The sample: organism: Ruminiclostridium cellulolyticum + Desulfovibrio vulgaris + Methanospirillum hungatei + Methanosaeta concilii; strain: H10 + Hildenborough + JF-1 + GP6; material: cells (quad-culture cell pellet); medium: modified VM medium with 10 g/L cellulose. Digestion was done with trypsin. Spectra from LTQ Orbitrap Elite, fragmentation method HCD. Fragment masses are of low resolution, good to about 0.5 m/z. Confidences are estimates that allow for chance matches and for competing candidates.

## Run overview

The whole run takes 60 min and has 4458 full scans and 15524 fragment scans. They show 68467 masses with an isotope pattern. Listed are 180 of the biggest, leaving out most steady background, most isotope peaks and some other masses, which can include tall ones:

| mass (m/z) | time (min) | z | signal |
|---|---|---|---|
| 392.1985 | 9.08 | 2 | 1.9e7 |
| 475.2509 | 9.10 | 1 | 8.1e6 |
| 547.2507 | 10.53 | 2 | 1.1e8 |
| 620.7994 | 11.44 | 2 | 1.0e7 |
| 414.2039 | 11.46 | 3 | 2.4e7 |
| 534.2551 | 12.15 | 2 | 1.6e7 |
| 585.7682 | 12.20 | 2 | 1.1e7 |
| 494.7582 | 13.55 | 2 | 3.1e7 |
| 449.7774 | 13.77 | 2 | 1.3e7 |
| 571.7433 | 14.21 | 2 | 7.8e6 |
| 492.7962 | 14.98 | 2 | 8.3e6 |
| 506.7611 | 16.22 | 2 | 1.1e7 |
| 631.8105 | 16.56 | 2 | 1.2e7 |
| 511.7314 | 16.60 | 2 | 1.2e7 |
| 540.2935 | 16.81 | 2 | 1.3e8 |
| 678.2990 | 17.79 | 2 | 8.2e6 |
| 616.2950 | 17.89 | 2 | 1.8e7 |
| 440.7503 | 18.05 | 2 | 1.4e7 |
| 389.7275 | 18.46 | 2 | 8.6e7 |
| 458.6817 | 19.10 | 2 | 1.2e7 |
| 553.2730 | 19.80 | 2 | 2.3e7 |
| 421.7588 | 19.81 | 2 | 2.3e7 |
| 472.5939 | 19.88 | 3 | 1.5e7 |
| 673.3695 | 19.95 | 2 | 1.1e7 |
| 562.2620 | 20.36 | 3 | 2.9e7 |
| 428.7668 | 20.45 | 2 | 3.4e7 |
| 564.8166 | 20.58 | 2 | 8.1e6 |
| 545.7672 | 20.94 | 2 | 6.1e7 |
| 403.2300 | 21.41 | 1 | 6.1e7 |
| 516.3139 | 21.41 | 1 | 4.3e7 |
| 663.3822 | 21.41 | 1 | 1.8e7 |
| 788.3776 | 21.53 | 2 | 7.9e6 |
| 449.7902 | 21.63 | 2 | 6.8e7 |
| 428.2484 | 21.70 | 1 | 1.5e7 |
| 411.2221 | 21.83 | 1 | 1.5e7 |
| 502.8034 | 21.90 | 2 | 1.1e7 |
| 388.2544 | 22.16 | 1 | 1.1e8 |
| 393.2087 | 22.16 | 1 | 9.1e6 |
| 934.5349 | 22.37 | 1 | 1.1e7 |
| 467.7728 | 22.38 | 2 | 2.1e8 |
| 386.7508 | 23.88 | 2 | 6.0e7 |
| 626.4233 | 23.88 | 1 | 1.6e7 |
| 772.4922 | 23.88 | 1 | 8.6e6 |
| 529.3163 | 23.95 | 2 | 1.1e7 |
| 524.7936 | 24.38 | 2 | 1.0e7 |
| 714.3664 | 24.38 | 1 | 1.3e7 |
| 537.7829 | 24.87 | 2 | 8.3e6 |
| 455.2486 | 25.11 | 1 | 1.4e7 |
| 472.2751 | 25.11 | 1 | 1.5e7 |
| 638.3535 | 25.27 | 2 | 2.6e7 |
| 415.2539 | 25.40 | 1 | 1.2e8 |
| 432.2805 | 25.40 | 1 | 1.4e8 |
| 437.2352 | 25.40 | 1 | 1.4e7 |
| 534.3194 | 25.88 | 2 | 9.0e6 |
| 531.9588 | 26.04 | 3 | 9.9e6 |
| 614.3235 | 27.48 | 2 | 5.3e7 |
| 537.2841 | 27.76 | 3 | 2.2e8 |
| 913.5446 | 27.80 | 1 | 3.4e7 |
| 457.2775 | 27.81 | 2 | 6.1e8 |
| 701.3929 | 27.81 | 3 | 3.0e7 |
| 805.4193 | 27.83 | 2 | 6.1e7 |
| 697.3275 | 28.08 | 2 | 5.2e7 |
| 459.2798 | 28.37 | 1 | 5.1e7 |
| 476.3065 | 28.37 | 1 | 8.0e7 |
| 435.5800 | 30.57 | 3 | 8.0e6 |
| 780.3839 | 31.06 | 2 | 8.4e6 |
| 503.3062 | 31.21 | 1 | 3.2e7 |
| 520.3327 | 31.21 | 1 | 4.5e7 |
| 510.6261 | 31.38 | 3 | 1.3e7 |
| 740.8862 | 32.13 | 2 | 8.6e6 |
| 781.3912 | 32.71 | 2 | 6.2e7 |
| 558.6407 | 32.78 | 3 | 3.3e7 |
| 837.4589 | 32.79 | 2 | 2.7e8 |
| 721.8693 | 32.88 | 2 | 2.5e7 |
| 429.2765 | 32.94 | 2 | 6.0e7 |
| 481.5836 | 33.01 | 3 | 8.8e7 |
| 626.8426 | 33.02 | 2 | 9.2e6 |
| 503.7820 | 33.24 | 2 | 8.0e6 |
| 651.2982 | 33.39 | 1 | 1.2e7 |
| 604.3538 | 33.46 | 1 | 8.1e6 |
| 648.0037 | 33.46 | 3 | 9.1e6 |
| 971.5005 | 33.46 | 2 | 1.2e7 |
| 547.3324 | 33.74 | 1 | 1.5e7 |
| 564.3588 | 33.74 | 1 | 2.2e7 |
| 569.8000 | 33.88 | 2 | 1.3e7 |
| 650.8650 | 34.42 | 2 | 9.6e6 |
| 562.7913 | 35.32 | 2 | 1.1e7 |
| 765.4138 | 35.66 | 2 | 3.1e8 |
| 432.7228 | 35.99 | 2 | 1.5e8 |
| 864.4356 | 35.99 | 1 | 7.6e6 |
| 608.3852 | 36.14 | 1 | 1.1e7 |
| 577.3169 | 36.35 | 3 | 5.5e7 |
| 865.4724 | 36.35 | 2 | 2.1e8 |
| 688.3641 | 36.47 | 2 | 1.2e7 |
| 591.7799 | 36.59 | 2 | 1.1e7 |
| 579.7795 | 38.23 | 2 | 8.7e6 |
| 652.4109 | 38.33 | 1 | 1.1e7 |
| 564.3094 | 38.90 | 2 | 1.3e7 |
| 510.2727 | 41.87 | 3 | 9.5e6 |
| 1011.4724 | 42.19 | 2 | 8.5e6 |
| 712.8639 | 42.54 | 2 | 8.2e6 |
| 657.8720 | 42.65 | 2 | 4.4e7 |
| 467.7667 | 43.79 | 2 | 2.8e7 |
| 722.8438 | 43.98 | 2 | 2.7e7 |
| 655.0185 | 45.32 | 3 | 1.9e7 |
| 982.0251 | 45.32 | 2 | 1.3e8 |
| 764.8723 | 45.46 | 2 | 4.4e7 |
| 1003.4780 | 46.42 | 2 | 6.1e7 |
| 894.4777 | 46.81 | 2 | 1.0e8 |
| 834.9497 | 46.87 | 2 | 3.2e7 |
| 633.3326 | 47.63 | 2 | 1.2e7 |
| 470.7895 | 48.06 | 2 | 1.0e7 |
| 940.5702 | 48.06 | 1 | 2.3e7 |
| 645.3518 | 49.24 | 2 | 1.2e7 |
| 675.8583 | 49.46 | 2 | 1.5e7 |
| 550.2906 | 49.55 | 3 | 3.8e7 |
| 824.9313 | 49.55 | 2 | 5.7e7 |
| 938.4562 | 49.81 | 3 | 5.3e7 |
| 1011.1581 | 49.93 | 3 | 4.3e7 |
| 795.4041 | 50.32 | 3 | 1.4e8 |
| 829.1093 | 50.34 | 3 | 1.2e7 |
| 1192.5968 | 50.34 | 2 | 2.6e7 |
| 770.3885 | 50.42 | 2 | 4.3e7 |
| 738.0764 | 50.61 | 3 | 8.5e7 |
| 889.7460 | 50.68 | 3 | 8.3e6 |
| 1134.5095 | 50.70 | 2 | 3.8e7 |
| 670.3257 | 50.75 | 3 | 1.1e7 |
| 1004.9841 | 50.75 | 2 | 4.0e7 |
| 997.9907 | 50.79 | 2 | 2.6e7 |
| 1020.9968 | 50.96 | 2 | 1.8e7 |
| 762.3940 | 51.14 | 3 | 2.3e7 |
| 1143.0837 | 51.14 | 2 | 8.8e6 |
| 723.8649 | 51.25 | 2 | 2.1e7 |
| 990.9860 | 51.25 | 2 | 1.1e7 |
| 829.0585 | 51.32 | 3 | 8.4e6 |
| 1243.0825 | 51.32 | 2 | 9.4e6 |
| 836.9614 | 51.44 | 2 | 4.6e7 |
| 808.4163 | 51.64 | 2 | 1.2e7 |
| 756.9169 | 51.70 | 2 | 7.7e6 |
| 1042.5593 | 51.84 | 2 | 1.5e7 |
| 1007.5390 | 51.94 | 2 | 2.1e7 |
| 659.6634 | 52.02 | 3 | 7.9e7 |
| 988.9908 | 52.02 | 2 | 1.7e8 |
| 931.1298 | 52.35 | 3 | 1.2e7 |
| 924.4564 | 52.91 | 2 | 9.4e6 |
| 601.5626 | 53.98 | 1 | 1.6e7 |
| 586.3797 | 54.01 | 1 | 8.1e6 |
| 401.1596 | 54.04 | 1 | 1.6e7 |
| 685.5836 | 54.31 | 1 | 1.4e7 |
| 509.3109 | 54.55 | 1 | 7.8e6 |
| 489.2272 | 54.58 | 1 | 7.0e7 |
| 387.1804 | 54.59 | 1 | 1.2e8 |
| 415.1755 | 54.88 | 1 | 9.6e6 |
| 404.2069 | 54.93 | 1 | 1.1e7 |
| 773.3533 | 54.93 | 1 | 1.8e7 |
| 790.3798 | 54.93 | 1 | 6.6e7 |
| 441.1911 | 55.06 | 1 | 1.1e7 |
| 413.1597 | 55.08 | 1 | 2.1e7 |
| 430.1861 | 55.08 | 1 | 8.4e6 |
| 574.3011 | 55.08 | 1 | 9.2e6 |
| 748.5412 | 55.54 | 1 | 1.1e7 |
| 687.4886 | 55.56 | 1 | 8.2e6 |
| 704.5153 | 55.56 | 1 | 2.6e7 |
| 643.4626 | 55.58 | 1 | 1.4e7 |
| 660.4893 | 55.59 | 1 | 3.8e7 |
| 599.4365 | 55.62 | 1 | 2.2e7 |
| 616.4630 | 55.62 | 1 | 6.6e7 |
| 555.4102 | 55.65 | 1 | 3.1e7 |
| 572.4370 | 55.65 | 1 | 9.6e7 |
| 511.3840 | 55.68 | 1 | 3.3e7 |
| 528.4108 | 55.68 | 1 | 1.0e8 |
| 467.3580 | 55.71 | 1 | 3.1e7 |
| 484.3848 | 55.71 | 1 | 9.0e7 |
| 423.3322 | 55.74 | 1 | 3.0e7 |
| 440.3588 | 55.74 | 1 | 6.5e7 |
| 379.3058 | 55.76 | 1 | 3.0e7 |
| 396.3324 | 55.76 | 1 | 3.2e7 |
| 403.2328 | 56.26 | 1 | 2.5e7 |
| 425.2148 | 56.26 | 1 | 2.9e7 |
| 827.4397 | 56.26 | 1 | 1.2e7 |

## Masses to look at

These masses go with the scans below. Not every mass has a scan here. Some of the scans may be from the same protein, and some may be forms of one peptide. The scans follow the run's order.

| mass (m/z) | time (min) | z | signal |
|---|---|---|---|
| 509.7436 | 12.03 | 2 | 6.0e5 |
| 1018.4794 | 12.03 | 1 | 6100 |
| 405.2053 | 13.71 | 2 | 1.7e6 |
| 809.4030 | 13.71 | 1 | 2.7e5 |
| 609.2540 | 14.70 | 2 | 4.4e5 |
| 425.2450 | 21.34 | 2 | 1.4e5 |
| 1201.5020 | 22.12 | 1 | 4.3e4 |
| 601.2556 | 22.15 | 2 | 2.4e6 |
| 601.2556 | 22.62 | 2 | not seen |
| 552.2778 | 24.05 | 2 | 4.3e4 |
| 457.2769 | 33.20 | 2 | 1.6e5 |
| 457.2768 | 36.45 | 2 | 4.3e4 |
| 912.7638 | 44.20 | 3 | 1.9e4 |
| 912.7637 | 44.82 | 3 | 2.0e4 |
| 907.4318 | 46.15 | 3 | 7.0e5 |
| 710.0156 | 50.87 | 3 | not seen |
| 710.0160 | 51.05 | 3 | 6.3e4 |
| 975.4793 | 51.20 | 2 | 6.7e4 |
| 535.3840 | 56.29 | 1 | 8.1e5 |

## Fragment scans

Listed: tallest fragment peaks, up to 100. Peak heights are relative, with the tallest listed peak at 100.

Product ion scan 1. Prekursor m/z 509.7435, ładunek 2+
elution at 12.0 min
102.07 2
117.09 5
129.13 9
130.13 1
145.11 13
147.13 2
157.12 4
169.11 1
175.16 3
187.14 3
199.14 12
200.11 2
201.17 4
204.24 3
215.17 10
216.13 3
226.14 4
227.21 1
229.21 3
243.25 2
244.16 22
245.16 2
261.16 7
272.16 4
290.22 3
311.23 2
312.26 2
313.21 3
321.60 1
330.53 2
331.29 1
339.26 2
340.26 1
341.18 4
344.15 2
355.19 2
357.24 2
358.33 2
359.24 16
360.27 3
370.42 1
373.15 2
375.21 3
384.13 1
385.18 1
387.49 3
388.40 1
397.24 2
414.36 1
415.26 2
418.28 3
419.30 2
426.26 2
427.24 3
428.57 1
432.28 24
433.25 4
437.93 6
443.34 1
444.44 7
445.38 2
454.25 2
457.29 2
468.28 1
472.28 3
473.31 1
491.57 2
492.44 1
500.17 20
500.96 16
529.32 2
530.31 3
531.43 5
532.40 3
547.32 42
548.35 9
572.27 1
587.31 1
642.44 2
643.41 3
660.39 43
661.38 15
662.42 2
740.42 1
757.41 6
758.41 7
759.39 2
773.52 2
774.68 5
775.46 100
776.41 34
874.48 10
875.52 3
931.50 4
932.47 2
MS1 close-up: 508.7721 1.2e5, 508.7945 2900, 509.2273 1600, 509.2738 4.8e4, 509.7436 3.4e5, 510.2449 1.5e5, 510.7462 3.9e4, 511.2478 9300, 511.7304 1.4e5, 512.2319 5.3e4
Fragment matches:
  117.09 a2
  129.13 y1-H2O
  145.11 b2
  187.14 y2-NH3
  204.24 y2
  226.14 b3-H2O
  243.25 y3-H2O
  244.16 b3
  261.16 y3
  341.18 b4-H2O
  357.24 y4-H2O
  359.24 b4
  360.27 b4 isotope
  375.21 y4
  415.26 y5-NH3
  432.28 y5
  433.25 y5 isotope
  472.28 b5
  473.31 b5 isotope
  530.31 y6-NH3
  547.32 y6
  548.35 y6 isotope
  642.44 y7-H2O
  643.41 y7-NH3
  660.39 y7
  661.38 y7 isotope
  757.41 y8-H2O
  775.46 y8
  776.41 y8 isotope
  874.48 y9
  875.52 y9 isotope
  931.50 y10
  932.47 y10 isotope
ID: SGVDLDGNGGK
Probability correct: 99%
Protein: Uncharacterized protein (Ccel_3182, B8I0E6)

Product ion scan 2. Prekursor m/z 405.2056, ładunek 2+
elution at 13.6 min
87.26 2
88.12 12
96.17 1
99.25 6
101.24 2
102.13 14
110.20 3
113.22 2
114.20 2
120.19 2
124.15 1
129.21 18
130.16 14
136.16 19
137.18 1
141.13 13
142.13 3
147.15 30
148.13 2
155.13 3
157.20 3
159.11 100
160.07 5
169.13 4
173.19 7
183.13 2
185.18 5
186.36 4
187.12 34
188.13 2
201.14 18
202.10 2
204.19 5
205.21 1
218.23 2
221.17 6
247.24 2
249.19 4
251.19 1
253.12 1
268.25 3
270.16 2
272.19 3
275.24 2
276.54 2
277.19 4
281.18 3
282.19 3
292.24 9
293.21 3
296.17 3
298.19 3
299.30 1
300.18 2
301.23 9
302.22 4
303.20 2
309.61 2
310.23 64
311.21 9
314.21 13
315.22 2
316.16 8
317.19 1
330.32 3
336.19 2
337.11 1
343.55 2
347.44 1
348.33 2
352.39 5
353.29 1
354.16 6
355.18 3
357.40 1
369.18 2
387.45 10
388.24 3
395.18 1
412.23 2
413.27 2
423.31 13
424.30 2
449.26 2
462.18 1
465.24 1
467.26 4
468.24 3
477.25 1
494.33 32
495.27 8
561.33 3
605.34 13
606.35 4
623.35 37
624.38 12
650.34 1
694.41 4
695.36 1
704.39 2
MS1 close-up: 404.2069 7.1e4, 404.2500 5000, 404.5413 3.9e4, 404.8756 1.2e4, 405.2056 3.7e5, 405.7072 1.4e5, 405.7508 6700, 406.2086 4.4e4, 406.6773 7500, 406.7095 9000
Fragment matches:
  88.12 a1
  129.21 y1-H2O
  136.16 Y immonium
  147.15 y1
  159.11 a2
  169.13 b2-H2O
  187.12 b2
  292.24 y2-H2O
  298.19 b3-H2O
  310.23 y2
  316.16 b3
  369.18 b4-H2O
  423.31 y3
  424.30 y3 isotope
  494.33 y4
  495.27 y4 isotope
  605.34 y5-H2O
  623.35 y5
  624.38 y5 isotope
  694.41 y6
  695.36 y6 isotope
ID: DAEAIYK
Probability correct: 99%
Protein: Uncharacterized protein (Ccel_3182, B8I0E6)

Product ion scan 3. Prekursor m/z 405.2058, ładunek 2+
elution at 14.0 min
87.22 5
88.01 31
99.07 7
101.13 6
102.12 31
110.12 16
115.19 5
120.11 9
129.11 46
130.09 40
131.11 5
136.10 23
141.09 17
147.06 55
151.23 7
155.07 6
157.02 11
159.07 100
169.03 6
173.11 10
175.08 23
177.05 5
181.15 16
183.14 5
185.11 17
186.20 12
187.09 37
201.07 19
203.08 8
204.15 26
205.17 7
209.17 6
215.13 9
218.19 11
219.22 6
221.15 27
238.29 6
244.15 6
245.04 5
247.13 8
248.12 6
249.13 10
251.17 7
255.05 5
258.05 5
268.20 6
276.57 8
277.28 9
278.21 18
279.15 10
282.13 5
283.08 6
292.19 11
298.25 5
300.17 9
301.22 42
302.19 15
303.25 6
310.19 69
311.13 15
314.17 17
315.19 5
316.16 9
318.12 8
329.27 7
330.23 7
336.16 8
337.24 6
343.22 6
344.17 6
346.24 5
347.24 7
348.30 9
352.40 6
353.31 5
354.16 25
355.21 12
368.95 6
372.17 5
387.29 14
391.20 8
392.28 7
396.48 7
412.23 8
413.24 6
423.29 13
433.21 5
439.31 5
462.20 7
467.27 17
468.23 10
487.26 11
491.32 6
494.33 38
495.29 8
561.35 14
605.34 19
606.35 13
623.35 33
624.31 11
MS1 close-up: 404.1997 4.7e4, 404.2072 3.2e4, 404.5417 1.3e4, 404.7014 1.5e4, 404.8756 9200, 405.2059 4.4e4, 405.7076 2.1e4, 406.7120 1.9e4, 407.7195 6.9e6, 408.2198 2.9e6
The same precursor as scan 2 and at about the same time. Recurring here: scan 2's b2, b3, y1, y2, y3, y4 and y5.
Fragment matches:
  88.01 a1
  129.11 y1-H2O
  136.10 Y immonium
  147.06 y1
  159.07 a2
  169.03 b2-H2O
  187.09 b2
  292.19 y2-H2O
  310.19 y2
  316.16 b3
  423.29 y3
  494.33 y4
  495.29 y4 isotope
  605.34 y5-H2O
  623.35 y5
  624.31 y5 isotope
ID: DAEAIYK
Probability correct: 98%
Protein: Uncharacterized protein (Ccel_3182, B8I0E6)

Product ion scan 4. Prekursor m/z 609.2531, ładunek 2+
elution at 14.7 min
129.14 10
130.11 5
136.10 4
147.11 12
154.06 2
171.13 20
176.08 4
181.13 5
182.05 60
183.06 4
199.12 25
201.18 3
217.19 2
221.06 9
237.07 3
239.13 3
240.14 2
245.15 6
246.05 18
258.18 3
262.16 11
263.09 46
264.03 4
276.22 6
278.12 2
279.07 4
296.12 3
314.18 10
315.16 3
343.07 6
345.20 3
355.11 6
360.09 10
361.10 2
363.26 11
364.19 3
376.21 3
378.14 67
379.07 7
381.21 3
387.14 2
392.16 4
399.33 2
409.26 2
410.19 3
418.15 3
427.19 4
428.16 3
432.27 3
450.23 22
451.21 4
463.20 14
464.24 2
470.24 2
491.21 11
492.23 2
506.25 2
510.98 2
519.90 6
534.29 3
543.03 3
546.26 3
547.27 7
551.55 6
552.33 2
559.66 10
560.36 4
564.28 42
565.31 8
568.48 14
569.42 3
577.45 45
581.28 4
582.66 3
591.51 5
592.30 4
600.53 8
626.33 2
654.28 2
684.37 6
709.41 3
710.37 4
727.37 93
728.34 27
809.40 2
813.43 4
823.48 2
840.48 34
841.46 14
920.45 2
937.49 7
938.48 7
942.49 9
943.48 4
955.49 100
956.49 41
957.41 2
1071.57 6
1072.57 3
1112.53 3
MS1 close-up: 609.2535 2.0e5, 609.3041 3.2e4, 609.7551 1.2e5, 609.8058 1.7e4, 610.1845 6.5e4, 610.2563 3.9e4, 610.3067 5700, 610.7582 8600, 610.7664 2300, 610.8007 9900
Fragment matches:
  129.14 y1-H2O
  136.10 Y immonium
  147.11 y1
  246.05 b2-NH3
  262.16 y2
  263.09 b2
  345.20 y3-H2O
  360.09 b3-H2O
  361.10 b3-H2O isotope
  363.26 y3
  378.14 b3
  379.07 b3 isotope
  432.27 y4-H2O
  450.23 y4
  451.21 y4 isotope
  463.20 a4
  491.21 b4
  492.23 b4 isotope
  546.26 y5-H2O
  547.27 y5-NH3
  564.28 y5
  565.31 y5 isotope
  600.53 parent-H2O 2+
  654.28 b5
  709.41 y6-H2O
  710.37 y6-NH3
  727.37 y6
  728.34 y6 isotope
  840.48 y7
  841.46 y7 isotope
  937.49 y8-H2O
  955.49 y8
  1071.57 b9
  1072.57 b9 isotope
ID: DM(+15.99)DLYNSTDK
Probability correct: 99%
Protein: Uncharacterized protein (Ccel_3182, B8I0E6)

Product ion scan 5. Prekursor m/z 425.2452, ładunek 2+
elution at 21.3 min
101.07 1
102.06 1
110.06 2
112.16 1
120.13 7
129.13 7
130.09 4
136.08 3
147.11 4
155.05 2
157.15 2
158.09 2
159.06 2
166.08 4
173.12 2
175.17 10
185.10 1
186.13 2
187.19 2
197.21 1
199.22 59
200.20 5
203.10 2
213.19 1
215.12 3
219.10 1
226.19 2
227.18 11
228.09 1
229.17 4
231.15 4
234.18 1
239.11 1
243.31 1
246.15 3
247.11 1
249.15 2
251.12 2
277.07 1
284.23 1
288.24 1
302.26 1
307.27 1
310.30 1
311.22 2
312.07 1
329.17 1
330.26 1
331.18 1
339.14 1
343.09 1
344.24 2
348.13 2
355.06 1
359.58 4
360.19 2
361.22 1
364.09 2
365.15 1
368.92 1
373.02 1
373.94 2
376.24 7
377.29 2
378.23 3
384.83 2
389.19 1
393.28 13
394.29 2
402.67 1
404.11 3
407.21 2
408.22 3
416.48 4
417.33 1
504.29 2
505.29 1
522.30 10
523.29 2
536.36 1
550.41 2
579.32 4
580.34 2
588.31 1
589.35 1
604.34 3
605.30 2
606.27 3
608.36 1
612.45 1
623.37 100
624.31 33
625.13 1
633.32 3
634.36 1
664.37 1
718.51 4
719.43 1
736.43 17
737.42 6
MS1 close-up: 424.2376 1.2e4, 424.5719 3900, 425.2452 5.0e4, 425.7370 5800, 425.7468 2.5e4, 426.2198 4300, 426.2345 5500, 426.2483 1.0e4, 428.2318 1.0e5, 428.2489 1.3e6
Fragment matches:
  120.13 F immonium
  158.09 y1-NH3
  175.17 y1
  199.22 a2
  227.18 b2
  229.17 y2-NH3
  246.15 y2
  376.24 y3-NH3
  377.29 y3-NH3 isotope
  393.28 y3
  394.29 y3 isotope
  522.30 y4
  523.29 y4 isotope
  604.34 b5
  606.27 y5-NH3
  623.37 y5
  624.31 y5 isotope
  718.51 y6-H2O
  736.43 y6
  737.42 y6 isotope
ID: IITEFAR
Probability correct: 99%
Protein: Peptidase M42 family protein (Ccel_1762, B8I2X0)

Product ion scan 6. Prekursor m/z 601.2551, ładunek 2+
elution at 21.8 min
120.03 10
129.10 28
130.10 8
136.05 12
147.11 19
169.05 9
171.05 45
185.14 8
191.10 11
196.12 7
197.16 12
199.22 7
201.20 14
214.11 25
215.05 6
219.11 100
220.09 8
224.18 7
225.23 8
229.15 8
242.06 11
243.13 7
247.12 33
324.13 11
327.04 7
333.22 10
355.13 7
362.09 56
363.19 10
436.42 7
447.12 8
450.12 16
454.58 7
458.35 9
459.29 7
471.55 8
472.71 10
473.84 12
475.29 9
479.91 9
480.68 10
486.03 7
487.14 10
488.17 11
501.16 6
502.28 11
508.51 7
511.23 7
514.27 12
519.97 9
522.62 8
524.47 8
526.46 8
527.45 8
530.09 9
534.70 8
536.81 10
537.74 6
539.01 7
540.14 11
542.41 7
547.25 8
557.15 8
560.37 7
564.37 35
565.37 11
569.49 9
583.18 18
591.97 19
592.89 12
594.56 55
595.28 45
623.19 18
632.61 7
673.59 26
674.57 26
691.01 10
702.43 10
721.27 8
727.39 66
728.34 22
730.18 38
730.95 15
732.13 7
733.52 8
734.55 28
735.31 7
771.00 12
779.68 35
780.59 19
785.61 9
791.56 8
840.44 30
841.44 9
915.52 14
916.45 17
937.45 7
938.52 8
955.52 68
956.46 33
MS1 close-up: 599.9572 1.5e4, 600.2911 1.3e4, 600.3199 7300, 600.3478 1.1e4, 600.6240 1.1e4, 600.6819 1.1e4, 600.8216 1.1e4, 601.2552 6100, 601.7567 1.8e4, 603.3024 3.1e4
Relative to scan 4, the neutral mass is about 16.00 Da lighter. Shared peaks include that scan's y1, y3, y4, y5, y6, y7 and y8. Shifted by that mass: scan 4's b2 to 247.12, b3 to 362.09, b4 to 475.29.
Fragment matches:
  129.10 y1-H2O
  136.05 Y immonium
  147.11 y1
  219.11 a2
  229.15 b2-H2O
  247.12 b2
  362.09 b3
  363.19 y3
  450.12 y4
  475.29 b4
  547.25 y5-NH3
  564.37 y5
  565.37 y5 isotope
  727.39 y6
  728.34 y6 isotope
  840.44 y7
  841.44 y7 isotope
  937.45 y8-H2O
  938.52 y8-NH3
  955.52 y8
  956.46 y8 isotope
ID: DMDLYNSTDK
Probability correct: 99%
Protein: Uncharacterized protein (Ccel_3182, B8I0E6)

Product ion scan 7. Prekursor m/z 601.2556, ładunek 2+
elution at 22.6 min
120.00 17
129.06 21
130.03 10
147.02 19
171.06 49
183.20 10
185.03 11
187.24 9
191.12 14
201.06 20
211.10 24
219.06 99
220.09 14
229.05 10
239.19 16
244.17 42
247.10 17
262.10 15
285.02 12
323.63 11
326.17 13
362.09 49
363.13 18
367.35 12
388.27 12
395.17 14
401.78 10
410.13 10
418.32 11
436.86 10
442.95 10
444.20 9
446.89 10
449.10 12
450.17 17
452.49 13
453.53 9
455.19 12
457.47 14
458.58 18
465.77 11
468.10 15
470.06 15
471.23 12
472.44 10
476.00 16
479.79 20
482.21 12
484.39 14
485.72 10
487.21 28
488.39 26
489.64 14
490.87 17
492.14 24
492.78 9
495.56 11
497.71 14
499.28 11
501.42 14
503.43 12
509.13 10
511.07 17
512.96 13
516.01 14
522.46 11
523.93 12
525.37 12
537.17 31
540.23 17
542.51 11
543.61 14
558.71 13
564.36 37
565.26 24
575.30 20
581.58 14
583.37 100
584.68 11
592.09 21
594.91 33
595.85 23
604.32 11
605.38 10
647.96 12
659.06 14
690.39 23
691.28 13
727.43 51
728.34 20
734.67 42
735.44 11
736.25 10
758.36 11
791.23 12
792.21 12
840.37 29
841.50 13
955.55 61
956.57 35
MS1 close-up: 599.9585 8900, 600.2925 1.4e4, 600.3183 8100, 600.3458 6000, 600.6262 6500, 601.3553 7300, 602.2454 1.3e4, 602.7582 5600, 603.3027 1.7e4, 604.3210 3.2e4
The same precursor as scan 6. The peaks in common include scan 6's b2, b3, y5, y6 and y8.
Fragment matches:
  219.06 a2
  229.05 b2-H2O
  244.17 y2-H2O
  247.10 b2
  362.09 b3
  564.36 y5
  727.43 y6
  728.34 y6 isotope
  955.55 y8
  956.57 y8 isotope
ID: DMDLYNSTDK
Probability correct: 99%
Protein: Uncharacterized protein (Ccel_3182, B8I0E6)

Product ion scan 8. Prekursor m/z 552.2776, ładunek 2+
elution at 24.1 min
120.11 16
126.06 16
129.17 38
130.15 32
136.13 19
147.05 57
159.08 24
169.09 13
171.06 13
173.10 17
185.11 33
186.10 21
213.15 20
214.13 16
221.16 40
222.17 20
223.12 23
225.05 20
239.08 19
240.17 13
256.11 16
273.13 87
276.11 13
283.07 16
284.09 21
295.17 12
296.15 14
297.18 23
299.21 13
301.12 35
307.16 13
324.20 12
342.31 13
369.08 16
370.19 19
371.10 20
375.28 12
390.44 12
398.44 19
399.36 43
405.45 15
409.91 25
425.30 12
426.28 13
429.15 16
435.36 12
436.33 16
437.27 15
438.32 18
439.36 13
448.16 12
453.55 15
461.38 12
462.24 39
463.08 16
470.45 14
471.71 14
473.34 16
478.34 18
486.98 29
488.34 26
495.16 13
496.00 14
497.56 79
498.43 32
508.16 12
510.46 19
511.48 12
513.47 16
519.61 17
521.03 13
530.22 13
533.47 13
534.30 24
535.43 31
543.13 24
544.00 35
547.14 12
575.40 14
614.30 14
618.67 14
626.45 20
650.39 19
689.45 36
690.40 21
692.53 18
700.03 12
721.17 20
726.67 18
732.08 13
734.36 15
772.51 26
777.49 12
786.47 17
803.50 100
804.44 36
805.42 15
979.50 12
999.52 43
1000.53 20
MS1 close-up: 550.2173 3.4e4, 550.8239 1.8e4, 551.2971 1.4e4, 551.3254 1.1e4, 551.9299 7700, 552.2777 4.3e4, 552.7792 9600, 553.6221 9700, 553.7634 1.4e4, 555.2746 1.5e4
Fragment matches:
  129.17 y1-H2O
  147.05 y1
  159.08 W immonium
  273.13 a2
  276.11 y2
  283.07 b2-H2O
  284.09 b2-NH3
  301.12 b2
  375.28 y3
  462.24 y4
  463.08 y4 isotope
  575.40 y5
  689.45 y6
  690.40 y6 isotope
  803.50 y7
  804.44 y7 isotope
ID: NWNNLSVEK
Probability correct: 99%
Protein: Uncharacterized protein (Ccel_3182, B8I0E6)

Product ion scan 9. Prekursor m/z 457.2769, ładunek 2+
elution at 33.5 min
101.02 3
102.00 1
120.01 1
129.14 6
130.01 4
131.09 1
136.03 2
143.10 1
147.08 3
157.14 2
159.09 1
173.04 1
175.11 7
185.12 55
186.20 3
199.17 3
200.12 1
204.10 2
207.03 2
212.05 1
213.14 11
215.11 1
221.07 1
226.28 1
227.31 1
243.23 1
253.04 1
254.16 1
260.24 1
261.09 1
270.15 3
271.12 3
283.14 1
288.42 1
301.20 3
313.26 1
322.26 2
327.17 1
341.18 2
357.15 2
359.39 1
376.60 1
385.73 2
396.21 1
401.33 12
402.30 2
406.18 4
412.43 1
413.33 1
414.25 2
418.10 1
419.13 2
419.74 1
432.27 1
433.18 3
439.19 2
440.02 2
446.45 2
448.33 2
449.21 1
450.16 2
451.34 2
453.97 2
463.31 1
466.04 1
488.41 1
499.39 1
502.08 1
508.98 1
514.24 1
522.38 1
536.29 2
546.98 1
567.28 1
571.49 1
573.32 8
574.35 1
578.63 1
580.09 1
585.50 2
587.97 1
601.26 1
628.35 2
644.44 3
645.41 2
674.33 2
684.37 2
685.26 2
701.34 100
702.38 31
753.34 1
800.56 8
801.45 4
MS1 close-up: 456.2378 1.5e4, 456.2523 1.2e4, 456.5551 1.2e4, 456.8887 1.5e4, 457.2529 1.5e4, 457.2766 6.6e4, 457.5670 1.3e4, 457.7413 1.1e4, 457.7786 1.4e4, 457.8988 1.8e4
Fragment matches:
  175.11 y1
  185.12 a2
  213.14 b2
  270.15 b3
  341.18 b4
  573.32 y5
  574.35 y5 isotope
  644.44 y6
  684.37 y7-NH3
  701.34 y7
  702.38 y7 isotope
ID: VIGALGLDR
Probability correct: 35%
Protein: Thiol-driven fumarate reductase, flavoprotein subunit (Mhun_3053, Q2FT52, Methanospirillum hungatei), if the peptide is right

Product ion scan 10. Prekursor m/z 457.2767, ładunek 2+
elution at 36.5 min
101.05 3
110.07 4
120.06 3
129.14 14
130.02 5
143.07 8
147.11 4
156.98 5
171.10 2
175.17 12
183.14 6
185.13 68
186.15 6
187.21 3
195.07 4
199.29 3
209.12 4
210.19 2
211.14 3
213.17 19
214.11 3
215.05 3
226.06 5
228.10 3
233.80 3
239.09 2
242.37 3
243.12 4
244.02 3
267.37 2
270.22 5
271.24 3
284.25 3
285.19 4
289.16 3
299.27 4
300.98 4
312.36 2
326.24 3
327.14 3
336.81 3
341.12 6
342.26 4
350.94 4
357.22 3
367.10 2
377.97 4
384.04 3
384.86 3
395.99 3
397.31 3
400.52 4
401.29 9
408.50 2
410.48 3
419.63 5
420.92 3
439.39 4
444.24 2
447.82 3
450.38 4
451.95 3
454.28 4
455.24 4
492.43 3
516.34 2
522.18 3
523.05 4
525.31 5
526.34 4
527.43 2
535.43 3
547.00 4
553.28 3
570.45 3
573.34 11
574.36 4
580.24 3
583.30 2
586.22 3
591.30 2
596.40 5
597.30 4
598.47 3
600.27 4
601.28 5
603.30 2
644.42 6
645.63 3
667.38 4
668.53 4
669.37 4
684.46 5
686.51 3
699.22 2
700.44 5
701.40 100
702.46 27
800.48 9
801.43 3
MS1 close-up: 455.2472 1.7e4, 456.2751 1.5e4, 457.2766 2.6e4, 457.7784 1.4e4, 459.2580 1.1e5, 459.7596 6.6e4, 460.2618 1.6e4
Fragment matches:
  175.17 y1
  185.13 a2
  213.17 b2
  270.22 b3
  454.28 b5
  573.34 y5
  574.36 y5 isotope
  644.42 y6
  701.40 y7
  702.46 y7 isotope
ID: VIGALGLDR
Probability correct: 55%
Protein: Thiol-driven fumarate reductase, flavoprotein subunit (Mhun_3053, Q2FT52, Methanospirillum hungatei), if the peptide is right

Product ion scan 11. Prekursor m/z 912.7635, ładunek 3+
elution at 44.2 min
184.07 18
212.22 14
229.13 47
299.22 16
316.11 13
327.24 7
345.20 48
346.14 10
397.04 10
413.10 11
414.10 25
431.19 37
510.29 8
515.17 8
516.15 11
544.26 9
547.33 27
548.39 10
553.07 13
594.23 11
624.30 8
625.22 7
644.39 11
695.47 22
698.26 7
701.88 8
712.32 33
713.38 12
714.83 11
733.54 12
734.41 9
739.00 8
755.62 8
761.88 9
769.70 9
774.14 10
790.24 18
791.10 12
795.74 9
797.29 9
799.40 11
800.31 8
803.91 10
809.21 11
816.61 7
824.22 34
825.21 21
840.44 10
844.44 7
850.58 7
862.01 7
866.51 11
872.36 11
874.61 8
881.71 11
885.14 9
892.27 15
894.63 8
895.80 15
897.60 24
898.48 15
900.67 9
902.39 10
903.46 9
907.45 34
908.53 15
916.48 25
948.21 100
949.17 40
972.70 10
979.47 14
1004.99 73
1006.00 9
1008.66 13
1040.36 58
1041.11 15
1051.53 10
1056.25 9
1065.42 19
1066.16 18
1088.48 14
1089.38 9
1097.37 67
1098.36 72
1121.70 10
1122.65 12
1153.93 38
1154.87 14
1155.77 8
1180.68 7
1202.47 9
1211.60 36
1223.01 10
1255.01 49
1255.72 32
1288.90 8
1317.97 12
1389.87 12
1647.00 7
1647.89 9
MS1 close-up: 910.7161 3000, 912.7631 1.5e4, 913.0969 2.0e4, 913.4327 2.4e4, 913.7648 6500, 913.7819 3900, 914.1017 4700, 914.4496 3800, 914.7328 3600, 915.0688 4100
Fragment matches:
  229.13 b2
  299.22 b3-NH3
  316.11 b3
  327.24 y3-H2O
  345.20 y3
  413.10 b4-H2O
  414.10 b4-NH3
  431.19 b4
  544.26 b5
  547.33 y5
  548.39 y5 isotope
  644.39 y6-H2O
  695.47 y13 2+
  712.32 b7-NH3
  713.38 b7-NH3 isotope
  769.70 y22 3+
  795.74 y15 2+
  824.22 y16 2+
  897.60 y17 2+
  948.21 y18 2+
  979.47 y9
  1004.99 y19 2+
  1040.36 y20 2+
  1097.37 y21 2+
  1153.93 y22 2+
  1255.01 y24 2+
  1389.87 y13
  1647.00 y16
ID: NNSDINAITM(+15.99)GSLTTHAAFVDSDPTK
Probability correct: 99%
Protein: Uncharacterized protein (Ccel_3182, B8I0E6)

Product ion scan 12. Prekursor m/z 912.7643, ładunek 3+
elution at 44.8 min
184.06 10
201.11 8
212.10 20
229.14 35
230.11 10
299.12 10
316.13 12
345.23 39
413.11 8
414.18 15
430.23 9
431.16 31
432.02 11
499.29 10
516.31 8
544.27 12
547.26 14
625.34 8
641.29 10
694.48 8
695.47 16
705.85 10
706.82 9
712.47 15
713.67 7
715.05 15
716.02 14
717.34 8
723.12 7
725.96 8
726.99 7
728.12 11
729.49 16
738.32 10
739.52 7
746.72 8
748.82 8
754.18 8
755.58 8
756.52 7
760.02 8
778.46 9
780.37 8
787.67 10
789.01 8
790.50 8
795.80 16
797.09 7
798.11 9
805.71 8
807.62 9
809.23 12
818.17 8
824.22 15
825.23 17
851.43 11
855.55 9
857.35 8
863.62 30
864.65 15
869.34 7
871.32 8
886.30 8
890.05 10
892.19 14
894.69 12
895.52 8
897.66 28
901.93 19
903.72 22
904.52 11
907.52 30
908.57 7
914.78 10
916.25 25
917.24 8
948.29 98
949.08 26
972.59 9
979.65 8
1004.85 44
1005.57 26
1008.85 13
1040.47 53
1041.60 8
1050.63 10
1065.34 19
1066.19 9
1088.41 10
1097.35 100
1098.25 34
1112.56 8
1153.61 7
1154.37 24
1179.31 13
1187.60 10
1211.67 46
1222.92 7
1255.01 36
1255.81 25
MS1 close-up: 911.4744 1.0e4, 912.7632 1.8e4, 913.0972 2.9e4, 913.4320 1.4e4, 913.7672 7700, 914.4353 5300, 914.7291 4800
The same precursor as scan 11. Shared peaks include that scan's y16 2+, y17 2+, y18 2+, y19 2+, y20 2+, y21 2+, y22 2+ and y24 2+.
Fragment matches:
  201.11 a2
  212.10 b2-NH3
  229.14 b2
  299.12 b3-NH3
  316.13 b3
  345.23 y3
  413.11 b4-H2O
  414.18 b4-NH3
  431.16 b4
  432.02 b4 isotope
  516.31 a5
  544.27 b5
  547.26 y5
  641.29 b6-NH3
  695.47 y13 2+
  729.49 b7
  795.80 y15 2+
  824.22 y16 2+
  897.66 y17 2+
  948.29 y18 2+
  1004.85 y19 2+
  1040.47 y20 2+
  1050.63 y10
  1097.35 y21 2+
  1153.61 y22 2+
  1187.60 y11
  1255.01 y24 2+
ID: NNSDINAITM(+15.99)GSLTTHAAFVDSDPTK
Probability correct: 99%
Protein: Uncharacterized protein (Ccel_3182, B8I0E6)

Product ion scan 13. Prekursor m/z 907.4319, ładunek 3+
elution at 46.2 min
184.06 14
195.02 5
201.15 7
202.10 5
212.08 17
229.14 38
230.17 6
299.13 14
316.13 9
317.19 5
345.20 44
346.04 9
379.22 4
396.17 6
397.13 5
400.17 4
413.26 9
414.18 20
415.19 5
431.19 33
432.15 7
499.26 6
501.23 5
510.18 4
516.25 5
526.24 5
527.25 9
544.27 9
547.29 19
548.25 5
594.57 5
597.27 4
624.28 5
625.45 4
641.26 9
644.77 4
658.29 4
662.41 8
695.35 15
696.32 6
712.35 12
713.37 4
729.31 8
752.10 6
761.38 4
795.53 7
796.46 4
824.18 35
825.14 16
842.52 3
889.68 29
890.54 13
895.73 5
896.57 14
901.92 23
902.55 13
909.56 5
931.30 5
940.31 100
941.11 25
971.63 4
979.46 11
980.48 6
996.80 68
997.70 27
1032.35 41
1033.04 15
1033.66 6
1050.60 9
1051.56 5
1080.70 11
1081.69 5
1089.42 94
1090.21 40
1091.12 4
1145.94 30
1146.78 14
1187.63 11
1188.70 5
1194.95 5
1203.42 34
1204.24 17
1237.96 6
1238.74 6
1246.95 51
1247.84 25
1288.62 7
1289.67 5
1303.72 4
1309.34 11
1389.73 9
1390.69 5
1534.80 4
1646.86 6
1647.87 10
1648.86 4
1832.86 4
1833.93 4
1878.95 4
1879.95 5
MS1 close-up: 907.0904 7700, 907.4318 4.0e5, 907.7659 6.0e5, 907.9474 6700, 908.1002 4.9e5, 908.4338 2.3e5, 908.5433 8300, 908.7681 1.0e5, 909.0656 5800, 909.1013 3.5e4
Compared with scan 11, this peptide measures about 15.99 Da lighter. The peaks in common include that scan's y3, y5, y9, y13, y13 2+, y15 2+, y16 and y16 2+. Shifted by that mass, divided by the ion's charge: scan 11's y17 2+ to 889.68, y18 2+ to 940.31, y19 2+ to 996.80, y20 2+ to 1032.35, y21 2+ to 1089.42.
Fragment matches:
  201.15 a2
  212.08 b2-NH3
  229.14 b2
  299.13 b3-NH3
  316.13 b3
  345.20 y3
  413.26 b4-H2O
  414.18 b4-NH3
  415.19 b4-NH3 isotope
  431.19 b4
  432.15 b4 isotope
  516.25 a5
  527.25 b5-NH3
  544.27 b5
  547.29 y5
  548.25 y5 isotope
  641.26 b6-NH3
  658.29 b6
  662.41 y6
  695.35 y13 2+
  712.35 b7-NH3
  713.37 b7-NH3 isotope
  729.31 b7
  752.10 y14 2+
  761.38 y7
  795.53 y15 2+
  824.18 y16 2+
  842.52 b8
  889.68 y17 2+
  940.31 y18 2+
  979.46 y9
  996.80 y19 2+
  1032.35 y20 2+
  1050.60 y10
  1051.56 y10 isotope
  1089.42 y21 2+
  1145.94 y22 2+
  1187.63 y11
  1203.42 y23 2+
  1246.95 y24 2+
  1288.62 y12
  1289.67 y12 isotope
  1303.72 y25 2+
  1389.73 y13
  1390.69 y13 isotope
  1646.86 y16
  1878.95 y18
  1879.95 y18 isotope
ID: NNSDINAITMGSLTTHAAFVDSDPTK
Probability correct: 98%
Protein: Uncharacterized protein (Ccel_3182, B8I0E6)

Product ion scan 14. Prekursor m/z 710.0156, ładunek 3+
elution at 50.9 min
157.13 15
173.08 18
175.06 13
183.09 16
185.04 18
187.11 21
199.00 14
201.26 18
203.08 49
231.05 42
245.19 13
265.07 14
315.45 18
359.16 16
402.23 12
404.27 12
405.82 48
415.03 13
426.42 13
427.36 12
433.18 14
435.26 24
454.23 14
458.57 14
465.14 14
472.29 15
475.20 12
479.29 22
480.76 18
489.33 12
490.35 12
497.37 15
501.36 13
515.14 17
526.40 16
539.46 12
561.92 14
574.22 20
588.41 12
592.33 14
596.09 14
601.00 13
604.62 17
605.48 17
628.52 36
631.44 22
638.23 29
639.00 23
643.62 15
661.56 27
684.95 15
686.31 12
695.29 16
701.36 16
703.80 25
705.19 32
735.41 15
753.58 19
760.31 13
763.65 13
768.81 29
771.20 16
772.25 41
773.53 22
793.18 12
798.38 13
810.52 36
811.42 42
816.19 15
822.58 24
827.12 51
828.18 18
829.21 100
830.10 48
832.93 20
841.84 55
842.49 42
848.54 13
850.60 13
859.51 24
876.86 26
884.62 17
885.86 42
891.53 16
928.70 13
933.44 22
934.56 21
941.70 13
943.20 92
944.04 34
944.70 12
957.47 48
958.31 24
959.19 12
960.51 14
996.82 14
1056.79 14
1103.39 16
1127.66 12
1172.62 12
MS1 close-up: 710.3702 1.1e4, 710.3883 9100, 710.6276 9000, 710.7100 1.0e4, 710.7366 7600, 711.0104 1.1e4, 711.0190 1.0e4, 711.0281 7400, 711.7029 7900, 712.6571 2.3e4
Fragment matches:
  157.13 y1-H2O
  175.06 y1
  359.16 b4
  405.82 y6 2+
  435.26 y3
  454.23 b5-H2O
  472.29 b5
  501.36 b11 2+
  628.52 y10 2+
  810.52 y6
  816.19 b9
  829.21 y15 2+
  885.86 y16 2+
  943.20 y17 2+
  957.47 y7
  958.31 y7 isotope
  1127.66 y9
ID: SGVDLDGN(+0.98)GGKAVFPYDFLR
Probability correct: 90%
Protein: Uncharacterized protein (Ccel_3182, B8I0E6)

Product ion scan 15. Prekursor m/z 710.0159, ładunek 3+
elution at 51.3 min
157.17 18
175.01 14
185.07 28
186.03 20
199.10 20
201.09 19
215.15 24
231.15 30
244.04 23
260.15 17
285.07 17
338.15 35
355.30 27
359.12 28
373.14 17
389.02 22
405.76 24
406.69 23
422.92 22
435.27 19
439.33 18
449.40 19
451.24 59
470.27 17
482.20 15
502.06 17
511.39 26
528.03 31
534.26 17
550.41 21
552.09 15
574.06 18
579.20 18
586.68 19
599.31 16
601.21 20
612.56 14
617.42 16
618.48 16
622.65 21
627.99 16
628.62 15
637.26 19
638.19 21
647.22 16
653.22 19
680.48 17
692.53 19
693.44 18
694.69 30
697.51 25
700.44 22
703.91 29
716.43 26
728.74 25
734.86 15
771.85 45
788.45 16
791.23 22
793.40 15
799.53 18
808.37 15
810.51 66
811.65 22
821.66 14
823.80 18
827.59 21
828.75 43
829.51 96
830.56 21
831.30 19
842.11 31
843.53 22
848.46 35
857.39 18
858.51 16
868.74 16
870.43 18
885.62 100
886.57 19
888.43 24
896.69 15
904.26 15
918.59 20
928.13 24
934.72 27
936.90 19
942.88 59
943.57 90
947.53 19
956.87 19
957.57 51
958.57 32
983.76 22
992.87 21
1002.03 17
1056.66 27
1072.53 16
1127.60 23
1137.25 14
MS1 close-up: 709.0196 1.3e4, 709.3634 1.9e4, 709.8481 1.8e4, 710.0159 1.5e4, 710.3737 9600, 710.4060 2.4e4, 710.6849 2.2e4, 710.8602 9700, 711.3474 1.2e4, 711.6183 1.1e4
The same precursor as scan 14 and at about the same time. Recurring here: scan 14's y3, y6, y7, y9, y10 2+, y15 2+, y16 2+ and y17 2+.
Fragment matches:
  175.01 y1
  359.12 b4
  435.27 y3
  528.03 b12-H2O 2+
  550.41 y4
  586.68 b13 2+
  628.62 y10 2+
  771.85 y14 2+
  810.51 y6
  811.65 y6 isotope
  828.75 y15 2+
  885.62 y16 2+
  942.88 y17 2+
  957.57 y7
  958.57 y7 isotope
  992.87 y18 2+
  1056.66 y8
  1072.53 b12
  1127.60 y9
ID: SGVDLDGN(+0.98)GGKAVFPYDFLR
Probability correct: 90%
Protein: Uncharacterized protein (Ccel_3182, B8I0E6)

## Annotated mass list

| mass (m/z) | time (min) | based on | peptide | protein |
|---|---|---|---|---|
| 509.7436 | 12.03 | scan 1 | SGVDLDGNGGK | Uncharacterized protein (B8I0E6) |
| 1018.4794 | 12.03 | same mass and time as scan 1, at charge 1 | SGVDLDGNGGK | Uncharacterized protein (B8I0E6) |
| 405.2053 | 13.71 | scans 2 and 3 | DAEAIYK | Uncharacterized protein (B8I0E6) |
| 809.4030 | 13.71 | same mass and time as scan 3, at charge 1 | DAEAIYK | Uncharacterized protein (B8I0E6) |
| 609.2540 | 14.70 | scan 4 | DM(+15.99)DLYNSTDK | Uncharacterized protein (B8I0E6) |
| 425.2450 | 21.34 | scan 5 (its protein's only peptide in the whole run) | IITEFAR | Peptidase M42 family protein (B8I2X0) (rests on one peptide) |
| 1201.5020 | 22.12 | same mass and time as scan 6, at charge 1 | DMDLYNSTDK | Uncharacterized protein (B8I0E6) |
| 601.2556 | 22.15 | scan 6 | DMDLYNSTDK | Uncharacterized protein (B8I0E6) |
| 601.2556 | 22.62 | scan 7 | DMDLYNSTDK | Uncharacterized protein (B8I0E6) |
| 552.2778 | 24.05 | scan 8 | NWNNLSVEK | Uncharacterized protein (B8I0E6) |
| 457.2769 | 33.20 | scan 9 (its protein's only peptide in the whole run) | VIGALGLDR (only a guess) | Thiol-driven fumarate reductase, flavoprotein subunit (Q2FT52), if the peptide is right (rests on one peptide) |
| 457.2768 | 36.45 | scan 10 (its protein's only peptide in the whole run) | VIGALGLDR (uncertain) | Thiol-driven fumarate reductase, flavoprotein subunit (Q2FT52), if the peptide is right (rests on one peptide) |
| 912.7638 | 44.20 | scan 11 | NNSDINAITM(+15.99)GSLTTHAAFVDSDPTK | Uncharacterized protein (B8I0E6) |
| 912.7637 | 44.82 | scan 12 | NNSDINAITM(+15.99)GSLTTHAAFVDSDPTK | Uncharacterized protein (B8I0E6) |
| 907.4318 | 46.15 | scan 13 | NNSDINAITMGSLTTHAAFVDSDPTK | Uncharacterized protein (B8I0E6) |
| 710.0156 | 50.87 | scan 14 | SGVDLDGN(+0.98)GGKAVFPYDFLR | Uncharacterized protein (B8I0E6) |
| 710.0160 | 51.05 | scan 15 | SGVDLDGN(+0.98)GGKAVFPYDFLR | Uncharacterized protein (B8I0E6) |
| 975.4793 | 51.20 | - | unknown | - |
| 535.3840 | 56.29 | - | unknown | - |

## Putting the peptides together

- Scans 1, 2, 3, 4, 6, 7, 8, 11, 12, 13, 14 and 15: 6 peptides of Uncharacterized protein (Ccel_3182, B8I0E6). These scans cover residues 48-54, 69-87, 103-128 and 206-225 of its 236 residues.